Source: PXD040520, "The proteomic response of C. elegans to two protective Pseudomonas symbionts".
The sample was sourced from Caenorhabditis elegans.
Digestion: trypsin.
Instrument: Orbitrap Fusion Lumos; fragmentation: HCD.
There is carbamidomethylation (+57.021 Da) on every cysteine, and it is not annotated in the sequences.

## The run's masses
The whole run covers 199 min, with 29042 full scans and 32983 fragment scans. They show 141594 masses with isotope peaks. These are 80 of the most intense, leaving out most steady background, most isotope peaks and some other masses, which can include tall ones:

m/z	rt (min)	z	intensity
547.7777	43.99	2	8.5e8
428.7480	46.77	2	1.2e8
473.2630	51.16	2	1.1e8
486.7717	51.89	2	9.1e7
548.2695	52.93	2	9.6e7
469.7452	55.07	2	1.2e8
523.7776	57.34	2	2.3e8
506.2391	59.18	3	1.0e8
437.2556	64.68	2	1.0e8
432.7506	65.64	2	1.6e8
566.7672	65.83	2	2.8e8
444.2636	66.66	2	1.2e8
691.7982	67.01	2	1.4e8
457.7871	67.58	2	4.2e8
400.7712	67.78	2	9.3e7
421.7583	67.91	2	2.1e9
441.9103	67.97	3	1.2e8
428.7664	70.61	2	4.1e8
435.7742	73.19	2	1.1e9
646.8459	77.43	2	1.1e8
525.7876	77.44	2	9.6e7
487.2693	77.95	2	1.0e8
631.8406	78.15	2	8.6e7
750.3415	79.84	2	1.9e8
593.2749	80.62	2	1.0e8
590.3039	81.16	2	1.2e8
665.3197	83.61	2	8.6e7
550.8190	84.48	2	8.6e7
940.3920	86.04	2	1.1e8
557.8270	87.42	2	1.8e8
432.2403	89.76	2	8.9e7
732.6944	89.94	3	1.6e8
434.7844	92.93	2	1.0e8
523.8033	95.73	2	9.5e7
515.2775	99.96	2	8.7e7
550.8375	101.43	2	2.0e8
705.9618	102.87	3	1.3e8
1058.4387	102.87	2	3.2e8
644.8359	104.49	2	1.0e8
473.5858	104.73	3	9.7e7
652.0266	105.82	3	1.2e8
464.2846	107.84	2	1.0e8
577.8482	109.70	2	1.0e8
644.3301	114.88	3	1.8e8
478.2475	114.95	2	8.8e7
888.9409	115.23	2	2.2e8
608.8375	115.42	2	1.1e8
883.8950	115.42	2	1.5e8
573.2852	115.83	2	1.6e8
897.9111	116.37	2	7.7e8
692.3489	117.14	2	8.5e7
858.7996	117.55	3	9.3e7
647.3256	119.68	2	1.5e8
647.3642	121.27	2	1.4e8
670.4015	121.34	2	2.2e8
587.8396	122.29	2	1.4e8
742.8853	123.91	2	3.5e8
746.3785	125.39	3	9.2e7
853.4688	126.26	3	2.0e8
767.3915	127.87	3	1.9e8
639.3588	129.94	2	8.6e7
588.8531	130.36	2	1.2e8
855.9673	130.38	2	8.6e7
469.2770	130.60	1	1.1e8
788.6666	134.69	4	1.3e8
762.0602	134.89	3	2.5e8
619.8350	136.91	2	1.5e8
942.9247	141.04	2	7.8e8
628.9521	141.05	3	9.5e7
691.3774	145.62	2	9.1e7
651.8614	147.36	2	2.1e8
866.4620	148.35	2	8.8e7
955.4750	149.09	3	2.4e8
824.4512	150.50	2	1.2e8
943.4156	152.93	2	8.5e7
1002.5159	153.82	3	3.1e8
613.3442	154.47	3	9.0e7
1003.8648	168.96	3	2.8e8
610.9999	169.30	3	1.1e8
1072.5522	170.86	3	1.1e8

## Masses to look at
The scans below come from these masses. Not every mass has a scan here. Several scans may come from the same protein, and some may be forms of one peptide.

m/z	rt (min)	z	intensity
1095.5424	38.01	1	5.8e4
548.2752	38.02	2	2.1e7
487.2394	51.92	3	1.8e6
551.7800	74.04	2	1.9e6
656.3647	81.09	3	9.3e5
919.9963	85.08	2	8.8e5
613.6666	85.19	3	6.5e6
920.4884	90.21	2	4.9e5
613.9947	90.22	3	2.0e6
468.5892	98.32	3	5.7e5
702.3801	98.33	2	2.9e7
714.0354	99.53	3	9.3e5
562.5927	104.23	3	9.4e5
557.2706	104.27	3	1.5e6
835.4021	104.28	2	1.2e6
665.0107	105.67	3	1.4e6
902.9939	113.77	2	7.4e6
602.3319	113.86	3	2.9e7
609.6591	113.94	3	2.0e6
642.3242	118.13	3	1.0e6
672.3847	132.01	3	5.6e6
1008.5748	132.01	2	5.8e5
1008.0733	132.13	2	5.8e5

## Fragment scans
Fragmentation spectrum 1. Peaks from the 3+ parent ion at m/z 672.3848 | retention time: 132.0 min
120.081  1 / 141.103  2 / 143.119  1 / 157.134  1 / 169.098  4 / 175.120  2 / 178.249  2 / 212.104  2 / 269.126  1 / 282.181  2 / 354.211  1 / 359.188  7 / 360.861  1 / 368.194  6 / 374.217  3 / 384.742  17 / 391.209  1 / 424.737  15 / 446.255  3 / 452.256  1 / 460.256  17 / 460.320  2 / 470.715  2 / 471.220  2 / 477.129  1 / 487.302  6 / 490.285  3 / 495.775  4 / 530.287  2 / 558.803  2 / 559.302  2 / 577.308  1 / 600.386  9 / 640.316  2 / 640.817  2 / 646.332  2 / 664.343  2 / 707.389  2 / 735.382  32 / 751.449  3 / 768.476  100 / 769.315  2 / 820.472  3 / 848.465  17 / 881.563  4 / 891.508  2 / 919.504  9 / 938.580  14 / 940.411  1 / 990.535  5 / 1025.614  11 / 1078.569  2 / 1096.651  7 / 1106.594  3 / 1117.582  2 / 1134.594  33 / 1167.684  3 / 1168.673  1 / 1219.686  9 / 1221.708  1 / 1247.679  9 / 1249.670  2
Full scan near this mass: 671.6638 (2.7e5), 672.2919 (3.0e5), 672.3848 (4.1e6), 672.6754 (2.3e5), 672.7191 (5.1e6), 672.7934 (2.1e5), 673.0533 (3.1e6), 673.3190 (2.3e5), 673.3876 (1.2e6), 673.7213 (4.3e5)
Best hit: RYAVSSAIAASGIPALLQAR (confidence 99%)
Ions assigned: 768.476 y7, 1134.594 b12, 735.382 b7, 848.465 b8, 460.256 b9²⁺, 384.742 y7²⁺, 424.737 b8²⁺, 938.580 y9, 1025.614 y10, 1247.679 b13, 919.504 b9, 600.386 y5, 1219.686 a13, 359.188 b7-H2O²⁺, 1096.651 y11, 368.194 b7²⁺, 487.302 y4, 990.535 b10, 881.563 y8, 495.775 b10²⁺, 169.098 internal PA, 751.449 y7-NH3, 1167.684 y12, 820.472 a8, 374.217 y3, 1106.594 a12, 490.285 b4, 559.302 b5-H2O, 530.287 b11-H2O²⁺, 646.332 b6-H2O, 891.508 a9, 141.103 internal PA-CO, 282.181 internal IPA, 664.343 b6, 175.120 y1, 707.389 a7, 577.308 b5, 391.209 b3

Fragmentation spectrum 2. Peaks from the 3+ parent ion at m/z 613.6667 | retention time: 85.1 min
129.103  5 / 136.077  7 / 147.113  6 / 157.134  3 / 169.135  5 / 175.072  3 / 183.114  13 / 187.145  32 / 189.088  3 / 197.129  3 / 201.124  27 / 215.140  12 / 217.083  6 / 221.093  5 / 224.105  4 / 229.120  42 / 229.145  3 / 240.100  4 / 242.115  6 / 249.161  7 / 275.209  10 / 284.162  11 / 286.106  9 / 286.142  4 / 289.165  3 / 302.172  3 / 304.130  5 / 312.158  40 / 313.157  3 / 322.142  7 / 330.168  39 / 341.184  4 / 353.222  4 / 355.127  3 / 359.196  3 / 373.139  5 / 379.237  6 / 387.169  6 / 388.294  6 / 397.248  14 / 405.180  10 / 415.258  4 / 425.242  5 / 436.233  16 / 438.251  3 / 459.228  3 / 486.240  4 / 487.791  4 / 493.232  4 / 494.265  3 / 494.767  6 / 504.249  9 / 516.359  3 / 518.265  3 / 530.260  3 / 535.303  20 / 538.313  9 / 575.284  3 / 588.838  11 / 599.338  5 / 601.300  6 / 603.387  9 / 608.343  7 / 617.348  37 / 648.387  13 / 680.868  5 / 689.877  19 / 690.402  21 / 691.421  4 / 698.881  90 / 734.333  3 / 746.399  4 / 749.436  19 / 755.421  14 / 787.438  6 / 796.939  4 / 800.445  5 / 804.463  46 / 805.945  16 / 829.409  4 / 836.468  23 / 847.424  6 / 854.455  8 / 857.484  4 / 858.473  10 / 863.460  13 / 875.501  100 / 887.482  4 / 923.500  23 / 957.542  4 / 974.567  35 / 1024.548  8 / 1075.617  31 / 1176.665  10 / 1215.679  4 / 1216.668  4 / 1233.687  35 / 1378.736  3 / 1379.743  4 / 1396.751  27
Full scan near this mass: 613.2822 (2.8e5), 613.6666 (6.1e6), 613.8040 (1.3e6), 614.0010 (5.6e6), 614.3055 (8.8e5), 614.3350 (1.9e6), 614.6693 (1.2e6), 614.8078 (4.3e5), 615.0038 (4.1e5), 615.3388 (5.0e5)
Best hit: LDTIYGTTVANSSQLKK (confidence 99%)
Ions assigned: 875.501 y8, 698.881 y13²⁺, 804.463 y7, 229.120 b2, 312.158 b3-H2O, 330.168 b3, 617.348 y12²⁺, 974.567 y9, 1233.687 y12, 187.145 internal TI-CO, 1075.617 y10, 1396.751 y13, 201.124 a2, 689.877 y13-H2O²⁺, 805.945 y15²⁺, 755.421 y14²⁺, 863.460 y16²⁺, 215.140 internal TI, 588.838 y11²⁺, 1176.665 y11, 858.473 y8-NH3, 275.209 y2, 538.313 y10²⁺, 603.387 y5, 854.455 y16-H2O²⁺, 608.343 y12-H2O²⁺, 136.077 Imm-Y, 322.142 internal YGT, 847.424 b8-H2O, 787.438 y7-NH3, 147.113 y1, 217.083 internal DT, 388.294 y3, 425.242 b4-H2O, 221.093 internal YG, 129.103 y1-H2O, 304.130 internal YGT-H2O, 857.484 y8-H2O, 487.791 y9²⁺, 796.939 y15-H2O²⁺, 1216.668 y12-NH3, 493.232 internal DTIY, 957.542 y9-NH3, 1379.743 y13-H2O+i, 1215.679 y12-H2O, 175.072 internal SS, 189.088 internal DT-CO, 1378.736 y13-H2O, 438.251 y8²⁺, 197.129 internal TI-H2O, 359.196 internal GTTV, 302.172 a3, 516.359 y4

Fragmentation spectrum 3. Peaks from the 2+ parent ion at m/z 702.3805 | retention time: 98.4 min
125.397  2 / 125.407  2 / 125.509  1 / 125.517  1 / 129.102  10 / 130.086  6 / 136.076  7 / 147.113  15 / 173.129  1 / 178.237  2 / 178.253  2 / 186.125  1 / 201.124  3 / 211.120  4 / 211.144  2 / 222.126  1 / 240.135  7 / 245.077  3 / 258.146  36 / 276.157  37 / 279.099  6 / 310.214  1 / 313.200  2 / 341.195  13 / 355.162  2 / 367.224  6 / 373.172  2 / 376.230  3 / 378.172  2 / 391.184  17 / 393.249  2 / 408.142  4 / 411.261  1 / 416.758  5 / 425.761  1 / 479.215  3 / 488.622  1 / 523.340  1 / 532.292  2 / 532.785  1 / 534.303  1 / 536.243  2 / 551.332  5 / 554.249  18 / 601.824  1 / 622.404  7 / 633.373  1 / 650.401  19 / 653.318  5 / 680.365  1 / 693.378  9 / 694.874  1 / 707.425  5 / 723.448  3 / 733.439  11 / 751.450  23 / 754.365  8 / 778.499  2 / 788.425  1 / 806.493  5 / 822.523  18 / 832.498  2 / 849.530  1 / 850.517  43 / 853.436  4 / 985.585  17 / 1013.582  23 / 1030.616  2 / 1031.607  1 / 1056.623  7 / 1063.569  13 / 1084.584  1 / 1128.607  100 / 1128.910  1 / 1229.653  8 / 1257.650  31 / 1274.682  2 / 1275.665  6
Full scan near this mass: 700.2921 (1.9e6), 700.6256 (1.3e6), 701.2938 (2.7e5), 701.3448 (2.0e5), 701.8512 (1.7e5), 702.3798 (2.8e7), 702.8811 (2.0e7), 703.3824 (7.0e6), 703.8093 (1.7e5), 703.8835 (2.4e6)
Best hit: (ac)-AARPLVTVYDEK (confidence 99%)
Ions assigned: 1128.607 b10, 850.517 b8, 276.157 y2, 258.146 y2-H2O, 1257.650 b11, 751.450 b7, 1013.582 b9, 650.401 b6, 822.523 a8, 554.249 y4, 985.585 a9, 391.184 y3, 147.113 y1, 341.195 b3, 1063.569 y9, 733.439 b7-H2O, 129.102 y1-H2O, 693.378 p-H2O²⁺, 1229.653 a11, 754.365 y6, 136.076 Imm-Y, 622.404 a6, 367.224 b7-H2O²⁺, 279.099 internal YD, 130.086 y1-NH3, 416.758 b8-H2O²⁺, 551.332 b5, 653.318 y5, 853.436 y7, 408.142 internal YDE, 201.124 internal VT, 245.077 internal DE, 479.215 internal TVYD, 376.230 b7²⁺, 373.172 y3-H2O, 536.243 y4-H2O, 532.292 y9²⁺, 313.200 a3, 211.144 internal PL, 601.824 y10-NH3²⁺, 411.261 internal PLVT, 534.303 b5-NH3, 523.340 a5, 310.214 internal PLV, 633.373 b6-NH3, 173.129 internal VT-CO, 425.761 b8²⁺

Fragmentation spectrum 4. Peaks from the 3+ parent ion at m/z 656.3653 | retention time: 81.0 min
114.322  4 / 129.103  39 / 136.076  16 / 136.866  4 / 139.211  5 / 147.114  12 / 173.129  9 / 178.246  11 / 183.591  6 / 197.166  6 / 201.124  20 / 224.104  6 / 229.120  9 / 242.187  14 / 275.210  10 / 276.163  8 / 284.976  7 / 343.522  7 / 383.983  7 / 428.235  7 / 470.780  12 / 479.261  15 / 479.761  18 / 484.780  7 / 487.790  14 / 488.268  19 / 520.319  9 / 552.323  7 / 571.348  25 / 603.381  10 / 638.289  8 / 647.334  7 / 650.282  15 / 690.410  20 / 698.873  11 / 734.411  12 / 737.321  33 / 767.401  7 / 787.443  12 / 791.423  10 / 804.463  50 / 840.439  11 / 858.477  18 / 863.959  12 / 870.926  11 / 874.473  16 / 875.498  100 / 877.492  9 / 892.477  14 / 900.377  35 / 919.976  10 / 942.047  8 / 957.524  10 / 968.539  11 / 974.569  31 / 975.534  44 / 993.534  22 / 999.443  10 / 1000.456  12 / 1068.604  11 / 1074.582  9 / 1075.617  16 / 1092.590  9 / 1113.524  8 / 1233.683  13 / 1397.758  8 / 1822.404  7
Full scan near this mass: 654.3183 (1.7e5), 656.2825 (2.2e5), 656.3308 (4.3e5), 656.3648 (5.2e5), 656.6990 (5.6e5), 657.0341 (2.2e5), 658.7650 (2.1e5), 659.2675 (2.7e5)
Against scan 2, this peptide measures about 128.10 Da heavier. Shared peaks include scan 2's y5, y7, y8, y9, y9²⁺, y10, y12 and y13²⁺.
Best hit: KLDTIYGTTVANSSQLKK (confidence 99%)
Ions assigned: 875.498 y8, 804.463 y7, 129.103 y1-H2O, 974.569 y9, 571.348 b5, 993.534 b9, 690.410 y6, 201.124 internal TV, 488.268 b9-H2O²⁺, 858.477 y8-NH3, 874.473 b8-H2O, 1075.617 y10, 136.076 Imm-Y, 487.790 y9²⁺, 242.187 b2, 892.477 b8, 1233.683 y12, 734.411 b6, 787.443 y7-NH3, 147.114 y1, 698.873 y13²⁺, 957.524 y9-NH3, 791.423 b7, 603.381 y5, 275.210 y2, 1092.590 b10, 229.120 internal LD, 1074.582 b10-H2O, 173.129 internal TV-CO

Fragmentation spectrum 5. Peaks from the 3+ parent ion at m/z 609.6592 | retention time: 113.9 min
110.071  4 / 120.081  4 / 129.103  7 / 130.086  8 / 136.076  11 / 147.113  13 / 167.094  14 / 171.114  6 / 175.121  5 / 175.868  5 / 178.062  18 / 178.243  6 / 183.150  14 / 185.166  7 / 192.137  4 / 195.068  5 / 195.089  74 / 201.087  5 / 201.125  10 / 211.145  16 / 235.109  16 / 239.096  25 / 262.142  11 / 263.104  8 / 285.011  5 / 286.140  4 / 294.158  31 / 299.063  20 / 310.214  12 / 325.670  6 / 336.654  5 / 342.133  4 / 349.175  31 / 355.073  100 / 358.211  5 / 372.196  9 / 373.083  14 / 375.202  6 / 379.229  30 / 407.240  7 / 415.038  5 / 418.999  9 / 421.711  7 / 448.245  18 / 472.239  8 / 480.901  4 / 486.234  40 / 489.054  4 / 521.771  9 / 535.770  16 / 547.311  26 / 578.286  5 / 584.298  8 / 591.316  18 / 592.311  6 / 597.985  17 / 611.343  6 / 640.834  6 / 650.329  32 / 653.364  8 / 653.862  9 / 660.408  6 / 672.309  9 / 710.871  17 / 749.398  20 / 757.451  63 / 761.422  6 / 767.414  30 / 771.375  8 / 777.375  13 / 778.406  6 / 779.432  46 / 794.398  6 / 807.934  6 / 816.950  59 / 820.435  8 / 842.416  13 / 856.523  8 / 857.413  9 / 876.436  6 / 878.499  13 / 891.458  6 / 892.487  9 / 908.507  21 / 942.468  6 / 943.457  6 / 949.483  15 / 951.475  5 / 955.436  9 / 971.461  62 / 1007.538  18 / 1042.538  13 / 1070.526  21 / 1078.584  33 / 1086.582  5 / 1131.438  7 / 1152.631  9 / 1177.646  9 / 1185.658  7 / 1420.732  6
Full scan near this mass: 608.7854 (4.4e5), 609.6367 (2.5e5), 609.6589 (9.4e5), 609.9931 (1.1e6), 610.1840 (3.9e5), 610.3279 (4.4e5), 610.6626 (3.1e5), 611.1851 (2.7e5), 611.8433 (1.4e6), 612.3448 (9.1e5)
Best hit: GHVIDQVAEVPLVVSDK plus a sodium ion in place of a proton (+21.982 Da), site not determined (confidence 90%)
Ions assigned: 195.089 b2, 757.451 y7, 971.461 b9, 816.950 y15²⁺, 486.234 b9²⁺, 1078.584 y10, 650.329 b6, 349.175 y3, 294.158 b3, 379.229 y7²⁺, 767.414 y14²⁺, 547.311 y5, 1070.526 b10, 749.398 b7, 1007.538 y9, 448.245 y4, 710.871 y13²⁺, 211.145 internal PL, 535.770 b10²⁺, 183.150 internal PL-CO, 167.094 a2, 147.113 y1, 1042.538 a10, 310.214 internal VPL, 262.142 y2, 653.862 y12²⁺+i, 1177.646 y11, 653.364 y12²⁺, 856.523 y8, 130.086 y1-NH3, 820.435 b8, 584.298 b11²⁺, 407.240 b4, 129.103 y1-H2O, 611.343 internal PLVVSD, 807.934 y15-H2O²⁺, 640.834 b12²⁺, 171.114 internal VA, 375.202 b7²⁺, 325.670 b6²⁺, 1420.732 y13, 110.071 Imm-H

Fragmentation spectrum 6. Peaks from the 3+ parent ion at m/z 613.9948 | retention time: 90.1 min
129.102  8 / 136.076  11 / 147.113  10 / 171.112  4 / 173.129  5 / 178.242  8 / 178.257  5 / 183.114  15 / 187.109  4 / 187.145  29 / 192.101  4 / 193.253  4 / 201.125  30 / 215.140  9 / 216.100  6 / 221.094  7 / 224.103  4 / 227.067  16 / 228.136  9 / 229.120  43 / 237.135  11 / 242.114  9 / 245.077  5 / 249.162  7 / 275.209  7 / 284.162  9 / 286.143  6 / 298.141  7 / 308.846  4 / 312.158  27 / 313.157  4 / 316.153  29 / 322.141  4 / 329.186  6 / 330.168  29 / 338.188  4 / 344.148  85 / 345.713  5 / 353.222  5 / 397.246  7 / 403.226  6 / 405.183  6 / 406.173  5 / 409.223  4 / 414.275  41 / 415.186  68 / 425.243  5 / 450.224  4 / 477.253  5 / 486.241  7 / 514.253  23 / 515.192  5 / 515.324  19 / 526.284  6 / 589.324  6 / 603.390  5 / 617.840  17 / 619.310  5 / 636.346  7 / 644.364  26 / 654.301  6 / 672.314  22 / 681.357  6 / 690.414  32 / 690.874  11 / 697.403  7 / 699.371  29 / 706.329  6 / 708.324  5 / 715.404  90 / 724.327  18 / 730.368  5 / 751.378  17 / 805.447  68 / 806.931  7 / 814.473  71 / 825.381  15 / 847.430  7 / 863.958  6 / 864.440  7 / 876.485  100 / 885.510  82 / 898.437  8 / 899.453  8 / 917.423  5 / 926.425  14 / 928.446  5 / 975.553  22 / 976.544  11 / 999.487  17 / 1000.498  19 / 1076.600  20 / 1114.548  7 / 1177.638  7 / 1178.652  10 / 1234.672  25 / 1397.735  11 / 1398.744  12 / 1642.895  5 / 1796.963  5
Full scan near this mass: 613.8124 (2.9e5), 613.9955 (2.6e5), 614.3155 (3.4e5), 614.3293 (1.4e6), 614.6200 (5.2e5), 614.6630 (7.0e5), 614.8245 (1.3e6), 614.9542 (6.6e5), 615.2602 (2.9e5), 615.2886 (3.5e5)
Relative to scan 2, this peptide measures about 0.98 Da heavier. The peaks in common include scan 2's b2, b3, y1, y2 and y5. Moved by the same mass, divided by the ion's charge: that scan's y7 to 805.447, y8 to 876.485, y9 to 975.553, y10 to 1076.600, y11²⁺ to 589.324.
Best hit: LDTIYGTTVAN(deam)SSQLKK (confidence 99%)
Ions assigned: 876.485 y8, 805.447 y7, 229.120 b2, 690.414 y6, 201.125 a2, 330.168 b3, 699.371 y13²⁺, 312.158 b3-H2O, 1234.672 y12, 975.553 y9, 1076.600 y10, 617.840 y12²⁺, 1398.744 y13+i, 136.076 Imm-Y, 1397.735 y13, 147.113 y1, 129.102 y1-H2O, 275.209 y2, 329.186 internal SQL, 403.226 y7²⁺, 286.143 internal VAN(deam), 863.958 y16²⁺, 589.324 y11²⁺, 345.713 y6²⁺, 603.390 y5, 425.243 b4-H2O, 322.141 internal YGT

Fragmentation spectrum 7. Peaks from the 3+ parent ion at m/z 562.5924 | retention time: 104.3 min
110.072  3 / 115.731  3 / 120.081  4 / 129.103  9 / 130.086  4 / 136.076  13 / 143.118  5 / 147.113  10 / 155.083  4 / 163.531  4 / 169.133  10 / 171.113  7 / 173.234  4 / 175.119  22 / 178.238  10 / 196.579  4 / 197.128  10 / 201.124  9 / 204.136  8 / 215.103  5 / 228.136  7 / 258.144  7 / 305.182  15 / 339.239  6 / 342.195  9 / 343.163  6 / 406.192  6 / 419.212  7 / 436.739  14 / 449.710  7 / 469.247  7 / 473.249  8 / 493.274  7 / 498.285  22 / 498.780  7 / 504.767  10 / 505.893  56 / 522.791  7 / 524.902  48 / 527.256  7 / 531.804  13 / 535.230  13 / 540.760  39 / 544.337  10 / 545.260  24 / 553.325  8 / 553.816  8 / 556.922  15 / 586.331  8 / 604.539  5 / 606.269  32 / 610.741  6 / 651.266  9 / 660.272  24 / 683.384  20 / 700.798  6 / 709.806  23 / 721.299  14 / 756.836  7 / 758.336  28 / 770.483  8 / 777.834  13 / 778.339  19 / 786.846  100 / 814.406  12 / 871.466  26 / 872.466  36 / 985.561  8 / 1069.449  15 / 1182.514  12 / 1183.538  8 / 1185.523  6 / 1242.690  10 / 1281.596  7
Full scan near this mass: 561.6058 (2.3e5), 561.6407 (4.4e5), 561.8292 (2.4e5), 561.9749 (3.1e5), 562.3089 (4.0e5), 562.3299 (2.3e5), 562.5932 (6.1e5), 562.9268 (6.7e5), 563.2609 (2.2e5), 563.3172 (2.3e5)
Best hit: not identified

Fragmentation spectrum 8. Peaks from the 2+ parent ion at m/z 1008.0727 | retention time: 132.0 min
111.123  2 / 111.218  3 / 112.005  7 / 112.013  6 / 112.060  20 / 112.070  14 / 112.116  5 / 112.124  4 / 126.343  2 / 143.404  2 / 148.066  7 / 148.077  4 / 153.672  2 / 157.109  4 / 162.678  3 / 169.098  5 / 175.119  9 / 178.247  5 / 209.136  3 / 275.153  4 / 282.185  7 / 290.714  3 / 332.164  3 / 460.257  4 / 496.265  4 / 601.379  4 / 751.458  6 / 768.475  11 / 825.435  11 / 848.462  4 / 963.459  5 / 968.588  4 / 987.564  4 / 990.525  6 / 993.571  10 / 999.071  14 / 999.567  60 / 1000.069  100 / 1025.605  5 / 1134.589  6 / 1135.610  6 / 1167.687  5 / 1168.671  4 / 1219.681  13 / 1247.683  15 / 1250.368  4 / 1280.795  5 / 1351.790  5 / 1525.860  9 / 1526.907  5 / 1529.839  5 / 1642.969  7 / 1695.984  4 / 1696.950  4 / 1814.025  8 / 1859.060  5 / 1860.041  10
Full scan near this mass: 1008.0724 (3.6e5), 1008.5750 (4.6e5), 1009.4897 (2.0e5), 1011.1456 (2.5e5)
Same neutral mass as scan 1, in a different charge state and at about the same time. The peaks in common include scan 1's b8, b10, b12, b13, y1, y7, y10 and y12.
Best hit: RYAVSSAIAASGIPALLQAR (confidence 90%)
Ions assigned: 1000.069 p-NH3²⁺+i, 999.567 p-NH3²⁺, 1247.683 b13, 999.071 p-H2O²⁺, 1219.681 a13, 768.475 y7, 175.119 y1, 1525.860 y16, 1134.589 b12, 751.458 y7-NH3, 990.525 b10, 1351.790 y14, 1167.687 y12, 1025.605 y10, 1859.060 y19, 1695.984 y18, 848.462 b8, 157.109 y1-H2O

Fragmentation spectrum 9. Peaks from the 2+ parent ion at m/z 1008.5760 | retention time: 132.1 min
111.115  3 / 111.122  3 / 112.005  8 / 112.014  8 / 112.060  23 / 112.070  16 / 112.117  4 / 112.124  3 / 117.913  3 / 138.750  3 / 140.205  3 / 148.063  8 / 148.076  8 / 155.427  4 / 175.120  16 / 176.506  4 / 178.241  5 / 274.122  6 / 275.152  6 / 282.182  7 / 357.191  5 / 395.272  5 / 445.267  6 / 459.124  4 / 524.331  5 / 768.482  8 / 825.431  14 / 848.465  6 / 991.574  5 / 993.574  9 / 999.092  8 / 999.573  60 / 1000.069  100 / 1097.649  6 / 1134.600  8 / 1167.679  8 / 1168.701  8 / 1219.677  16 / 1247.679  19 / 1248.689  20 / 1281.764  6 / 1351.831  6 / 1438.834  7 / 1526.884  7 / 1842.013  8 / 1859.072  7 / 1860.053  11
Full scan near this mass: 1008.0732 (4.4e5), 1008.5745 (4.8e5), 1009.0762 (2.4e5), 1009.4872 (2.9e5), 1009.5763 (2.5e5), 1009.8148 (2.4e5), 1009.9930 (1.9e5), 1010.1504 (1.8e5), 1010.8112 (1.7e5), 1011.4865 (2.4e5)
Best hit: RYAVSSAIAASGIPALLQAR isolated at M+1 (confidence 90%)
Ions assigned: 1000.069 p-NH3²⁺+i, 999.573 p-NH3²⁺, 1248.689 b13+i, 1247.679 b13, 175.120 y1, 1134.600 b12, 999.092 p-H2O²⁺, 1167.679 y12, 768.482 y7, 1842.013 y19-NH3, 1859.072 y19, 1438.834 y15, 282.182 internal IPA, 1351.831 y14, 848.465 b8, 357.191 y3-NH3

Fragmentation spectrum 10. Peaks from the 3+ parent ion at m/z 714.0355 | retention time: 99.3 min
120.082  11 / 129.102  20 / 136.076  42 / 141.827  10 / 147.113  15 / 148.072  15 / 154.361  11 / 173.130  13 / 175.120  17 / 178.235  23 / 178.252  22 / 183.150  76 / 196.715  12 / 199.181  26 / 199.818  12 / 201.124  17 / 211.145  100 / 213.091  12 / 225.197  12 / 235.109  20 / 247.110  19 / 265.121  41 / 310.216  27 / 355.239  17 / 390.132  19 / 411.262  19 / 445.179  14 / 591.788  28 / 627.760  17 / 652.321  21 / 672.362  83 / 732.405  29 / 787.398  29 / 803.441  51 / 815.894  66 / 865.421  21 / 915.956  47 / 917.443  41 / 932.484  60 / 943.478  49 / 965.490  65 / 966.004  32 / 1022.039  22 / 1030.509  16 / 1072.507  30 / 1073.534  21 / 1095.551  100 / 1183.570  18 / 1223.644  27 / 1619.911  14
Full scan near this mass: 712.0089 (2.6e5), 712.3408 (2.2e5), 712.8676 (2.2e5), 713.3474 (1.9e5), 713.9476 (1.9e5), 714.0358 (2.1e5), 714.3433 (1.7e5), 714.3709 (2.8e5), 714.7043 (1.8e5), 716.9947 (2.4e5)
Best hit: PLVTVYDEKYEATQSQIR (confidence 99%)
Ions assigned: 211.145 b2, 1095.551 y9, 183.150 a2, 815.894 y13²⁺, 965.490 y16²⁺, 932.484 y8, 803.441 y7, 915.956 y15²⁺, 136.076 Imm-Y, 732.405 y6, 310.216 b3, 1223.644 y10, 1022.039 y17²⁺, 865.421 y14²⁺, 411.262 b4, 201.124 internal VT, 175.120 y1, 173.130 internal VT-CO

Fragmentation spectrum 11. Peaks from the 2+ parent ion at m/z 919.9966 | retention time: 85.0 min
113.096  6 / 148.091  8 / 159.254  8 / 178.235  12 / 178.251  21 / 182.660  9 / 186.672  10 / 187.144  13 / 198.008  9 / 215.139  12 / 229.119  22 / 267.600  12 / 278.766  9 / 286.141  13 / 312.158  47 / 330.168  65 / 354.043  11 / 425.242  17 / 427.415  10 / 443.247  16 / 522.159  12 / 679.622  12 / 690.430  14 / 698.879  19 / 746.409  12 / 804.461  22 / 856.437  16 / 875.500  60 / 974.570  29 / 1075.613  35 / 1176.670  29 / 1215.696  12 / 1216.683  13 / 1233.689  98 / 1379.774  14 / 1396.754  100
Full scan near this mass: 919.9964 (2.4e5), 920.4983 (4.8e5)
Same neutral mass as scan 2, at another charge and at about the same time. The peaks in common include that scan's y7, y8, y9, y10, y11, y12, y13 and y13²⁺.
Best hit: LDTIYGTTVANSSQLKK (confidence 99%)
Ions assigned: 1396.754 y13, 1233.689 y12, 330.168 b3, 875.500 y8, 312.158 b3-H2O, 1075.613 y10, 1176.670 y11, 974.570 y9, 229.119 b2, 804.461 y7, 698.879 y13²⁺, 425.242 b4-H2O, 187.144 internal TI-CO, 215.139 internal TI

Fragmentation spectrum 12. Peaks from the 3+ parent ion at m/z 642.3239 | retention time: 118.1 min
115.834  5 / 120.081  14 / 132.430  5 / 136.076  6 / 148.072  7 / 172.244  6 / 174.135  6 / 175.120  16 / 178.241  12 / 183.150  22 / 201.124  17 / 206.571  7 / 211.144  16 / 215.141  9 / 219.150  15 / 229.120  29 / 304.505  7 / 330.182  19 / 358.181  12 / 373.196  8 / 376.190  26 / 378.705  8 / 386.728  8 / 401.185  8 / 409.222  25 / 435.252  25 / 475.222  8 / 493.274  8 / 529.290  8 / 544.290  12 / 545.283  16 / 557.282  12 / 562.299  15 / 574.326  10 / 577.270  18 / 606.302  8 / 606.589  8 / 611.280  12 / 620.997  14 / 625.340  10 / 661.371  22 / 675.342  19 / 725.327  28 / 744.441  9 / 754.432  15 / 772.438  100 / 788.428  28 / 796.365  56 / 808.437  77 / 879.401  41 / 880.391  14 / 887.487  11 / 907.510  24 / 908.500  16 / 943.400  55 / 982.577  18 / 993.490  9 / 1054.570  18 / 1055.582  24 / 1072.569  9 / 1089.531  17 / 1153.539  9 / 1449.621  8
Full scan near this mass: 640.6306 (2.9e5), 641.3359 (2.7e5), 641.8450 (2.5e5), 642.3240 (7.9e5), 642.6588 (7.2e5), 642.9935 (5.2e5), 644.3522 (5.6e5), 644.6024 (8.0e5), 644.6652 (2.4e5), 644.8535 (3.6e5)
Best hit: KGW(kyn)SVPLPIM(ox)ANSDFSR (confidence 85%); alternatively anything else (confidence 15%)
Ions assigned: 772.438 b7, 796.365 y7, 943.400 y8, 879.401 y8-CH4SO, 725.327 y6, 435.252 b8²⁺, 409.222 y3, 183.150 internal PL-CO, 330.182 b6²⁺, 577.270 y10²⁺, 982.577 b9, 211.144 internal PL, 175.120 y1, 562.299 b5, 754.432 b7-H2O, 620.997 p-CH4SO³⁺, 120.081 Imm-F, 544.290 b5-H2O, 611.280 y5, 358.181 internal PIM(ox), 1153.539 y10, 744.441 a7, 386.728 b7²⁺

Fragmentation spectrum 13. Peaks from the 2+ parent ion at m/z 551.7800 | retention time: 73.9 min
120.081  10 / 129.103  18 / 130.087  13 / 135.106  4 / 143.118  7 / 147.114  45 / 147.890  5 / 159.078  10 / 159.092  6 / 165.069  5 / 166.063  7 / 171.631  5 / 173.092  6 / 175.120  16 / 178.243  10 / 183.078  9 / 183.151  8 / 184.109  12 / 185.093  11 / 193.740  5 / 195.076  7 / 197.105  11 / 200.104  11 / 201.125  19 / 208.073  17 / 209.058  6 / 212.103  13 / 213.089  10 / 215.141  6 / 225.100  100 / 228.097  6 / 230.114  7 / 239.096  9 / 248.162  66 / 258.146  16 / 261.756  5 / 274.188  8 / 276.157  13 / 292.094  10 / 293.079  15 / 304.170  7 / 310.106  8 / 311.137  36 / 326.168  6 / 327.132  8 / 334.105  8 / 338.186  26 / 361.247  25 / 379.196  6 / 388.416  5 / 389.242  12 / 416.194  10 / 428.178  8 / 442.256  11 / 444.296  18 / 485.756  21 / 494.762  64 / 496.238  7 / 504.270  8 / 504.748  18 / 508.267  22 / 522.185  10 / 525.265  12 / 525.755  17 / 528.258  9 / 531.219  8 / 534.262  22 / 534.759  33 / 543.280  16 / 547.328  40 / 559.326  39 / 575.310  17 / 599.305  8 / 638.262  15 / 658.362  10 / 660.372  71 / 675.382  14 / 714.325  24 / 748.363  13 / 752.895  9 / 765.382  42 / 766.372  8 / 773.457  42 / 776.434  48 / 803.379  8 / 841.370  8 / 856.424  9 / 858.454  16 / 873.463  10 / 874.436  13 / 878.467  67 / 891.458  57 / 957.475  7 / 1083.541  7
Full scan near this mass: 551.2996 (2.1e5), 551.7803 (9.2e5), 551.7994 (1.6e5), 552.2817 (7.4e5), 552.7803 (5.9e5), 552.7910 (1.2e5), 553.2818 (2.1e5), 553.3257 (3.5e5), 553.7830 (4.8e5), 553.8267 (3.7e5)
Best hit: SHLW(kyn)ADIEK (confidence 90%)
Ions assigned: 225.100 b2, 878.467 y7, 147.114 y1, 765.382 y6, 338.186 b3, 714.325 b6, 508.267 y8²⁺, 129.103 y1-H2O, 575.310 y5, 258.146 y2-H2O, 130.087 y1-NH3, 276.157 y2, 748.363 y6-NH3, 389.242 y3, 197.105 a2, 528.258 b4, 504.270 y4, 159.092 Imm-W
Probably mixed in: NPDTQWITK (2+, m/z 551.78): 212.103 b2, 248.162 y2, 327.132 b3, 361.247 y3, 428.178 b4, 547.328 y4, 776.434 y6, 891.458 y7

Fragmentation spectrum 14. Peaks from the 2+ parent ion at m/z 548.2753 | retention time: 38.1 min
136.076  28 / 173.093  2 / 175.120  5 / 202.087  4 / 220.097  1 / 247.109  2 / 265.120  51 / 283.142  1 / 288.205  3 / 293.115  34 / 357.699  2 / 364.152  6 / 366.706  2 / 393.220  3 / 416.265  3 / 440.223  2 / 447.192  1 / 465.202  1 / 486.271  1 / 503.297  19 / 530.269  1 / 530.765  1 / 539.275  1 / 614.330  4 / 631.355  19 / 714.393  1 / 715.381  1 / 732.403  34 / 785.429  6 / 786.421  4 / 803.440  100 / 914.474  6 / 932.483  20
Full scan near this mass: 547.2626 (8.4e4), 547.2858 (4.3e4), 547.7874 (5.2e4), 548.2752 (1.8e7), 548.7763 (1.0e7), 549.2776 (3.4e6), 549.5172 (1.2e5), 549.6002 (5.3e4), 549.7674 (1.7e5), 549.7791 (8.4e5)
Compared with scan 10, the neutral mass is about 1044.55 Da lighter. Recurring here: that scan's y1, y6, y7 and y8.
Best hit: YEATQSQIR (confidence 99%)
Ions assigned: 803.440 y7, 265.120 a2, 293.115 b2, 732.403 y6, 136.076 Imm-Y, 932.483 y8, 503.297 y4, 631.355 y5, 785.429 y7-H2O, 364.152 b3, 914.474 y8-H2O, 175.120 y1, 786.421 y7-NH3, 614.330 y5-NH3, 416.265 y3, 288.205 y2, 393.220 y7-H2O²⁺, 173.093 internal AT, 366.706 y6²⁺, 357.699 y6-H2O²⁺, 465.202 b4, 539.275 p-H2O²⁺, 715.381 y6-NH3, 447.192 b4-H2O, 714.393 y6-H2O, 486.271 y4-NH3

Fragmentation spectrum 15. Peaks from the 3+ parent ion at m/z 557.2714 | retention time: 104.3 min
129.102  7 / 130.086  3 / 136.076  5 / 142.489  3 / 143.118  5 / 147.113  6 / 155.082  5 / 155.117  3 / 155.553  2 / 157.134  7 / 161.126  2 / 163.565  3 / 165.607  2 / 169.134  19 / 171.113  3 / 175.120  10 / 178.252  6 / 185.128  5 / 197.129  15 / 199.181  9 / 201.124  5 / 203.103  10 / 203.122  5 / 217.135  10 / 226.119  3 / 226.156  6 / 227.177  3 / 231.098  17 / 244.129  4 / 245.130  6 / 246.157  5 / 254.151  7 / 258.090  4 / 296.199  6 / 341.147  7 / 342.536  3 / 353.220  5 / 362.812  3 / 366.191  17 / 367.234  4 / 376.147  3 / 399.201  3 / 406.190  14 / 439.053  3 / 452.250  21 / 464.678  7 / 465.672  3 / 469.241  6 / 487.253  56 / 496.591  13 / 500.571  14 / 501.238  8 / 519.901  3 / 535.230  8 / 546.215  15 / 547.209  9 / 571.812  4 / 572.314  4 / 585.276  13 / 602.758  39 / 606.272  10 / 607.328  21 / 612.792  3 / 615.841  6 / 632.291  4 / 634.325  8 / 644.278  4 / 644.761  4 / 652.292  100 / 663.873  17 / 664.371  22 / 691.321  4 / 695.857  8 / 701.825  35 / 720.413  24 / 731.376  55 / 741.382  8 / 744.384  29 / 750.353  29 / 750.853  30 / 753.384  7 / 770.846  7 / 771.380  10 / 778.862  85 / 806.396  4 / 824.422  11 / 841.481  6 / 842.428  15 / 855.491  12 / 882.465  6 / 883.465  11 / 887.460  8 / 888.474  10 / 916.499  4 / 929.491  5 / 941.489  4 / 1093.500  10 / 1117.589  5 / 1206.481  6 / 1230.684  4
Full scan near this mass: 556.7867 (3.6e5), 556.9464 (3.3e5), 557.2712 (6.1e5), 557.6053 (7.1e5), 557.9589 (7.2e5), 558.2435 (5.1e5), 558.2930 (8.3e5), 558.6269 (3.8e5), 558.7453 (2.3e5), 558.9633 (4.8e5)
Best hit: LGPVVIYGQDAECAR plus a sodium ion in place of a proton (+21.982 Da), site not determined (confidence 90%)
Ions assigned: 652.292 y11²⁺, 778.862 y14²⁺, 602.758 y10²⁺, 701.825 y12²⁺, 750.853 y13²⁺+i, 750.353 y13²⁺, 546.215 y9²⁺, 500.571 y13³⁺, 406.190 y3, 175.120 y1, 606.272 y5, 535.230 y4, 464.678 y8²⁺, 254.151 internal GPV, 296.199 internal PVV, 143.118 a2, 353.220 internal GPVV, 136.076 Imm-Y, 246.157 y2, 367.234 b4, 171.113 b2

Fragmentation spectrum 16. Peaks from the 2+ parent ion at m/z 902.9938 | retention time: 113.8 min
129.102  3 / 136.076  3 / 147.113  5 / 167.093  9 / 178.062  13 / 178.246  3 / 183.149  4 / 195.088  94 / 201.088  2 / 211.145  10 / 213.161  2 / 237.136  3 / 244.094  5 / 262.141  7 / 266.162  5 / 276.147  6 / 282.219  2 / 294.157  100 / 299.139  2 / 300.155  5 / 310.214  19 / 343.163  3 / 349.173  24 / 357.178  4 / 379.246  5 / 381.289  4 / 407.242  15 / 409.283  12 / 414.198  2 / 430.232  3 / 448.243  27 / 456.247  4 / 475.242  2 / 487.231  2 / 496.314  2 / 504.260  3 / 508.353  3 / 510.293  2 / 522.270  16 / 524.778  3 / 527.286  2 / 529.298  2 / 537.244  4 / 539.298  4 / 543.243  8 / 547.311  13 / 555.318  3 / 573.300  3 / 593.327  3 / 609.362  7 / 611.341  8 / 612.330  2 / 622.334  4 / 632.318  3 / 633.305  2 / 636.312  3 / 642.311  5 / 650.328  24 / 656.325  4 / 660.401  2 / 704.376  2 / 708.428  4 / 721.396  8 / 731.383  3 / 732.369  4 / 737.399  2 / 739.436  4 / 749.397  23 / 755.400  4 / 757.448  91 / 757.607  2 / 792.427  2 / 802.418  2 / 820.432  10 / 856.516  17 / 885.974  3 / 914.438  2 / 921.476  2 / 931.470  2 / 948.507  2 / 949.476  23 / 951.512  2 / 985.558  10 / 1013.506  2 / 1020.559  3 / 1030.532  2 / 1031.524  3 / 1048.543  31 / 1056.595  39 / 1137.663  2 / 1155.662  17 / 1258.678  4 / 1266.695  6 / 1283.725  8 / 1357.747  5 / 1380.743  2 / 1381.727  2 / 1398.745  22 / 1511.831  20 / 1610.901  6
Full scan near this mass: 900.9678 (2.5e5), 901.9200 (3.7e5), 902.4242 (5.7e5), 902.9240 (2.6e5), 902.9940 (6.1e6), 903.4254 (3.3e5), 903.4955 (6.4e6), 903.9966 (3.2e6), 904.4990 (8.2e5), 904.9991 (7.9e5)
Against scan 5, this peptide measures about 21.98 Da lighter. Shared peaks include that scan's b8, y1, y2, y3, y4, y5, y7 and y8. Shifted by that mass, divided by the ion's charge: scan 5's b9 to 949.476, b9²⁺ to 475.242, b10 to 1048.543, b10²⁺ to 524.778, b11²⁺ to 573.300.
Best hit: GHVIDQVAEVPLVVSDK (confidence 99%)
Ions assigned: 294.157 b3, 195.088 b2, 757.448 y7, 1056.595 y10, 1048.543 b10, 448.243 y4, 349.173 y3, 650.328 b6, 949.476 b9, 749.397 b7, 1398.745 y13, 1511.831 y14, 310.214 internal VPL, 856.516 y8, 1155.662 y11, 522.270 b5, 407.242 b4, 547.311 y5, 409.283 internal VPLV, 211.145 internal PL, 820.432 b8, 985.558 y9, 167.093 a2, 1283.725 y12, 721.396 a7, 611.341 internal PLVVSD, 262.141 y2, 1266.695 y12-NH3, 276.147 b3-H2O, 1610.901 y15, 266.162 a3, 1357.747 b13, 379.246 a4, 300.155 internal VAE, 147.113 y1, 244.094 internal DQ, 622.334 a6, 732.369 b7-NH3, 1258.678 b12, 183.149 internal PL-CO, 739.436 y7-H2O, 456.247 internal VIDQ, 357.178 internal IDQ, 632.318 b6-H2O, 731.383 b7-H2O, 129.102 y1-H2O, 504.260 b5-H2O, 1031.524 b10-NH3, 524.778 b10²⁺, 343.163 internal DQV, 237.136 internal HV, 573.300 b11²⁺, 430.232 y4-H2O, 475.242 b9²⁺, 496.314 internal PLVVS, 1030.532 b10-H2O, 633.305 b6-NH3, 921.476 a9, 201.088 internal AE, 1381.727 y13-NH3, 931.470 b9-H2O, 414.198 internal DQVA, 1380.743 y13-H2O, 802.418 b8-H2O, 529.298 y5-H2O, 213.161 internal VI, 660.401 y6, 1137.663 y11-H2O

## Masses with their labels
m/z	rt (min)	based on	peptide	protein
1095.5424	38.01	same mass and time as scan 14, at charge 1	YEATQSQIR	rpl-4
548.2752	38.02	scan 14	YEATQSQIR	rpl-4
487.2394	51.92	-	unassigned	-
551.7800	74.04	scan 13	SHLW(kyn)ADIEK	rpl-4
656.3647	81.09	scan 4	KLDTIYGTTVANSSQLKK	rpl-4
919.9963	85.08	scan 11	LDTIYGTTVANSSQLKK	rpl-4
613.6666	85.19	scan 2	LDTIYGTTVANSSQLKK	rpl-4
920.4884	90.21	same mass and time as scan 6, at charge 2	LDTIYGTTVAN(deam)SSQLKK	rpl-4
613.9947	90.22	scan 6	LDTIYGTTVAN(deam)SSQLKK	rpl-4
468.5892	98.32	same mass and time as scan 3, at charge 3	(ac)-AARPLVTVYDEK	rpl-4
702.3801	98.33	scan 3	(ac)-AARPLVTVYDEK	rpl-4
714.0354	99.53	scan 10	PLVTVYDEKYEATQSQIR	rpl-4
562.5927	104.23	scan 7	unassigned	-
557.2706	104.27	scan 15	LGPVVIYGQDAECAR with a sodium ion in place of a proton (+21.982 Da) (unlocalised)	rpl-4
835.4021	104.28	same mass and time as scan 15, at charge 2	LGPVVIYGQDAECAR plus a sodium ion in place of a proton (+21.982 Da), site not determined	rpl-4
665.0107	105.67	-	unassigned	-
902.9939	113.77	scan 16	GHVIDQVAEVPLVVSDK	rpl-4
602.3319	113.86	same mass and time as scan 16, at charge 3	GHVIDQVAEVPLVVSDK	rpl-4
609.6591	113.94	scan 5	GHVIDQVAEVPLVVSDK plus a sodium ion in place of a proton (+21.982 Da), site not determined	rpl-4
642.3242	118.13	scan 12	KGW(kyn)SVPLPIM(ox)ANSDFSR	rpl-4
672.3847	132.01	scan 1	RYAVSSAIAASGIPALLQAR	rpl-4
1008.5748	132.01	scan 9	RYAVSSAIAASGIPALLQAR isolated at M+1	rpl-4
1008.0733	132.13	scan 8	RYAVSSAIAASGIPALLQAR	rpl-4

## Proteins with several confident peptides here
- Scans 1, 2, 3, 4, 5, 6, 8, 9, 10, 11, 12, 13, 14, 15 and 16: 10 peptides of Large ribosomal subunit protein uL4 (rpl-4, O02056). These scans cover residues 2-22, 120-156, 173-181, 204-218 and 258-291 of its 345 residues.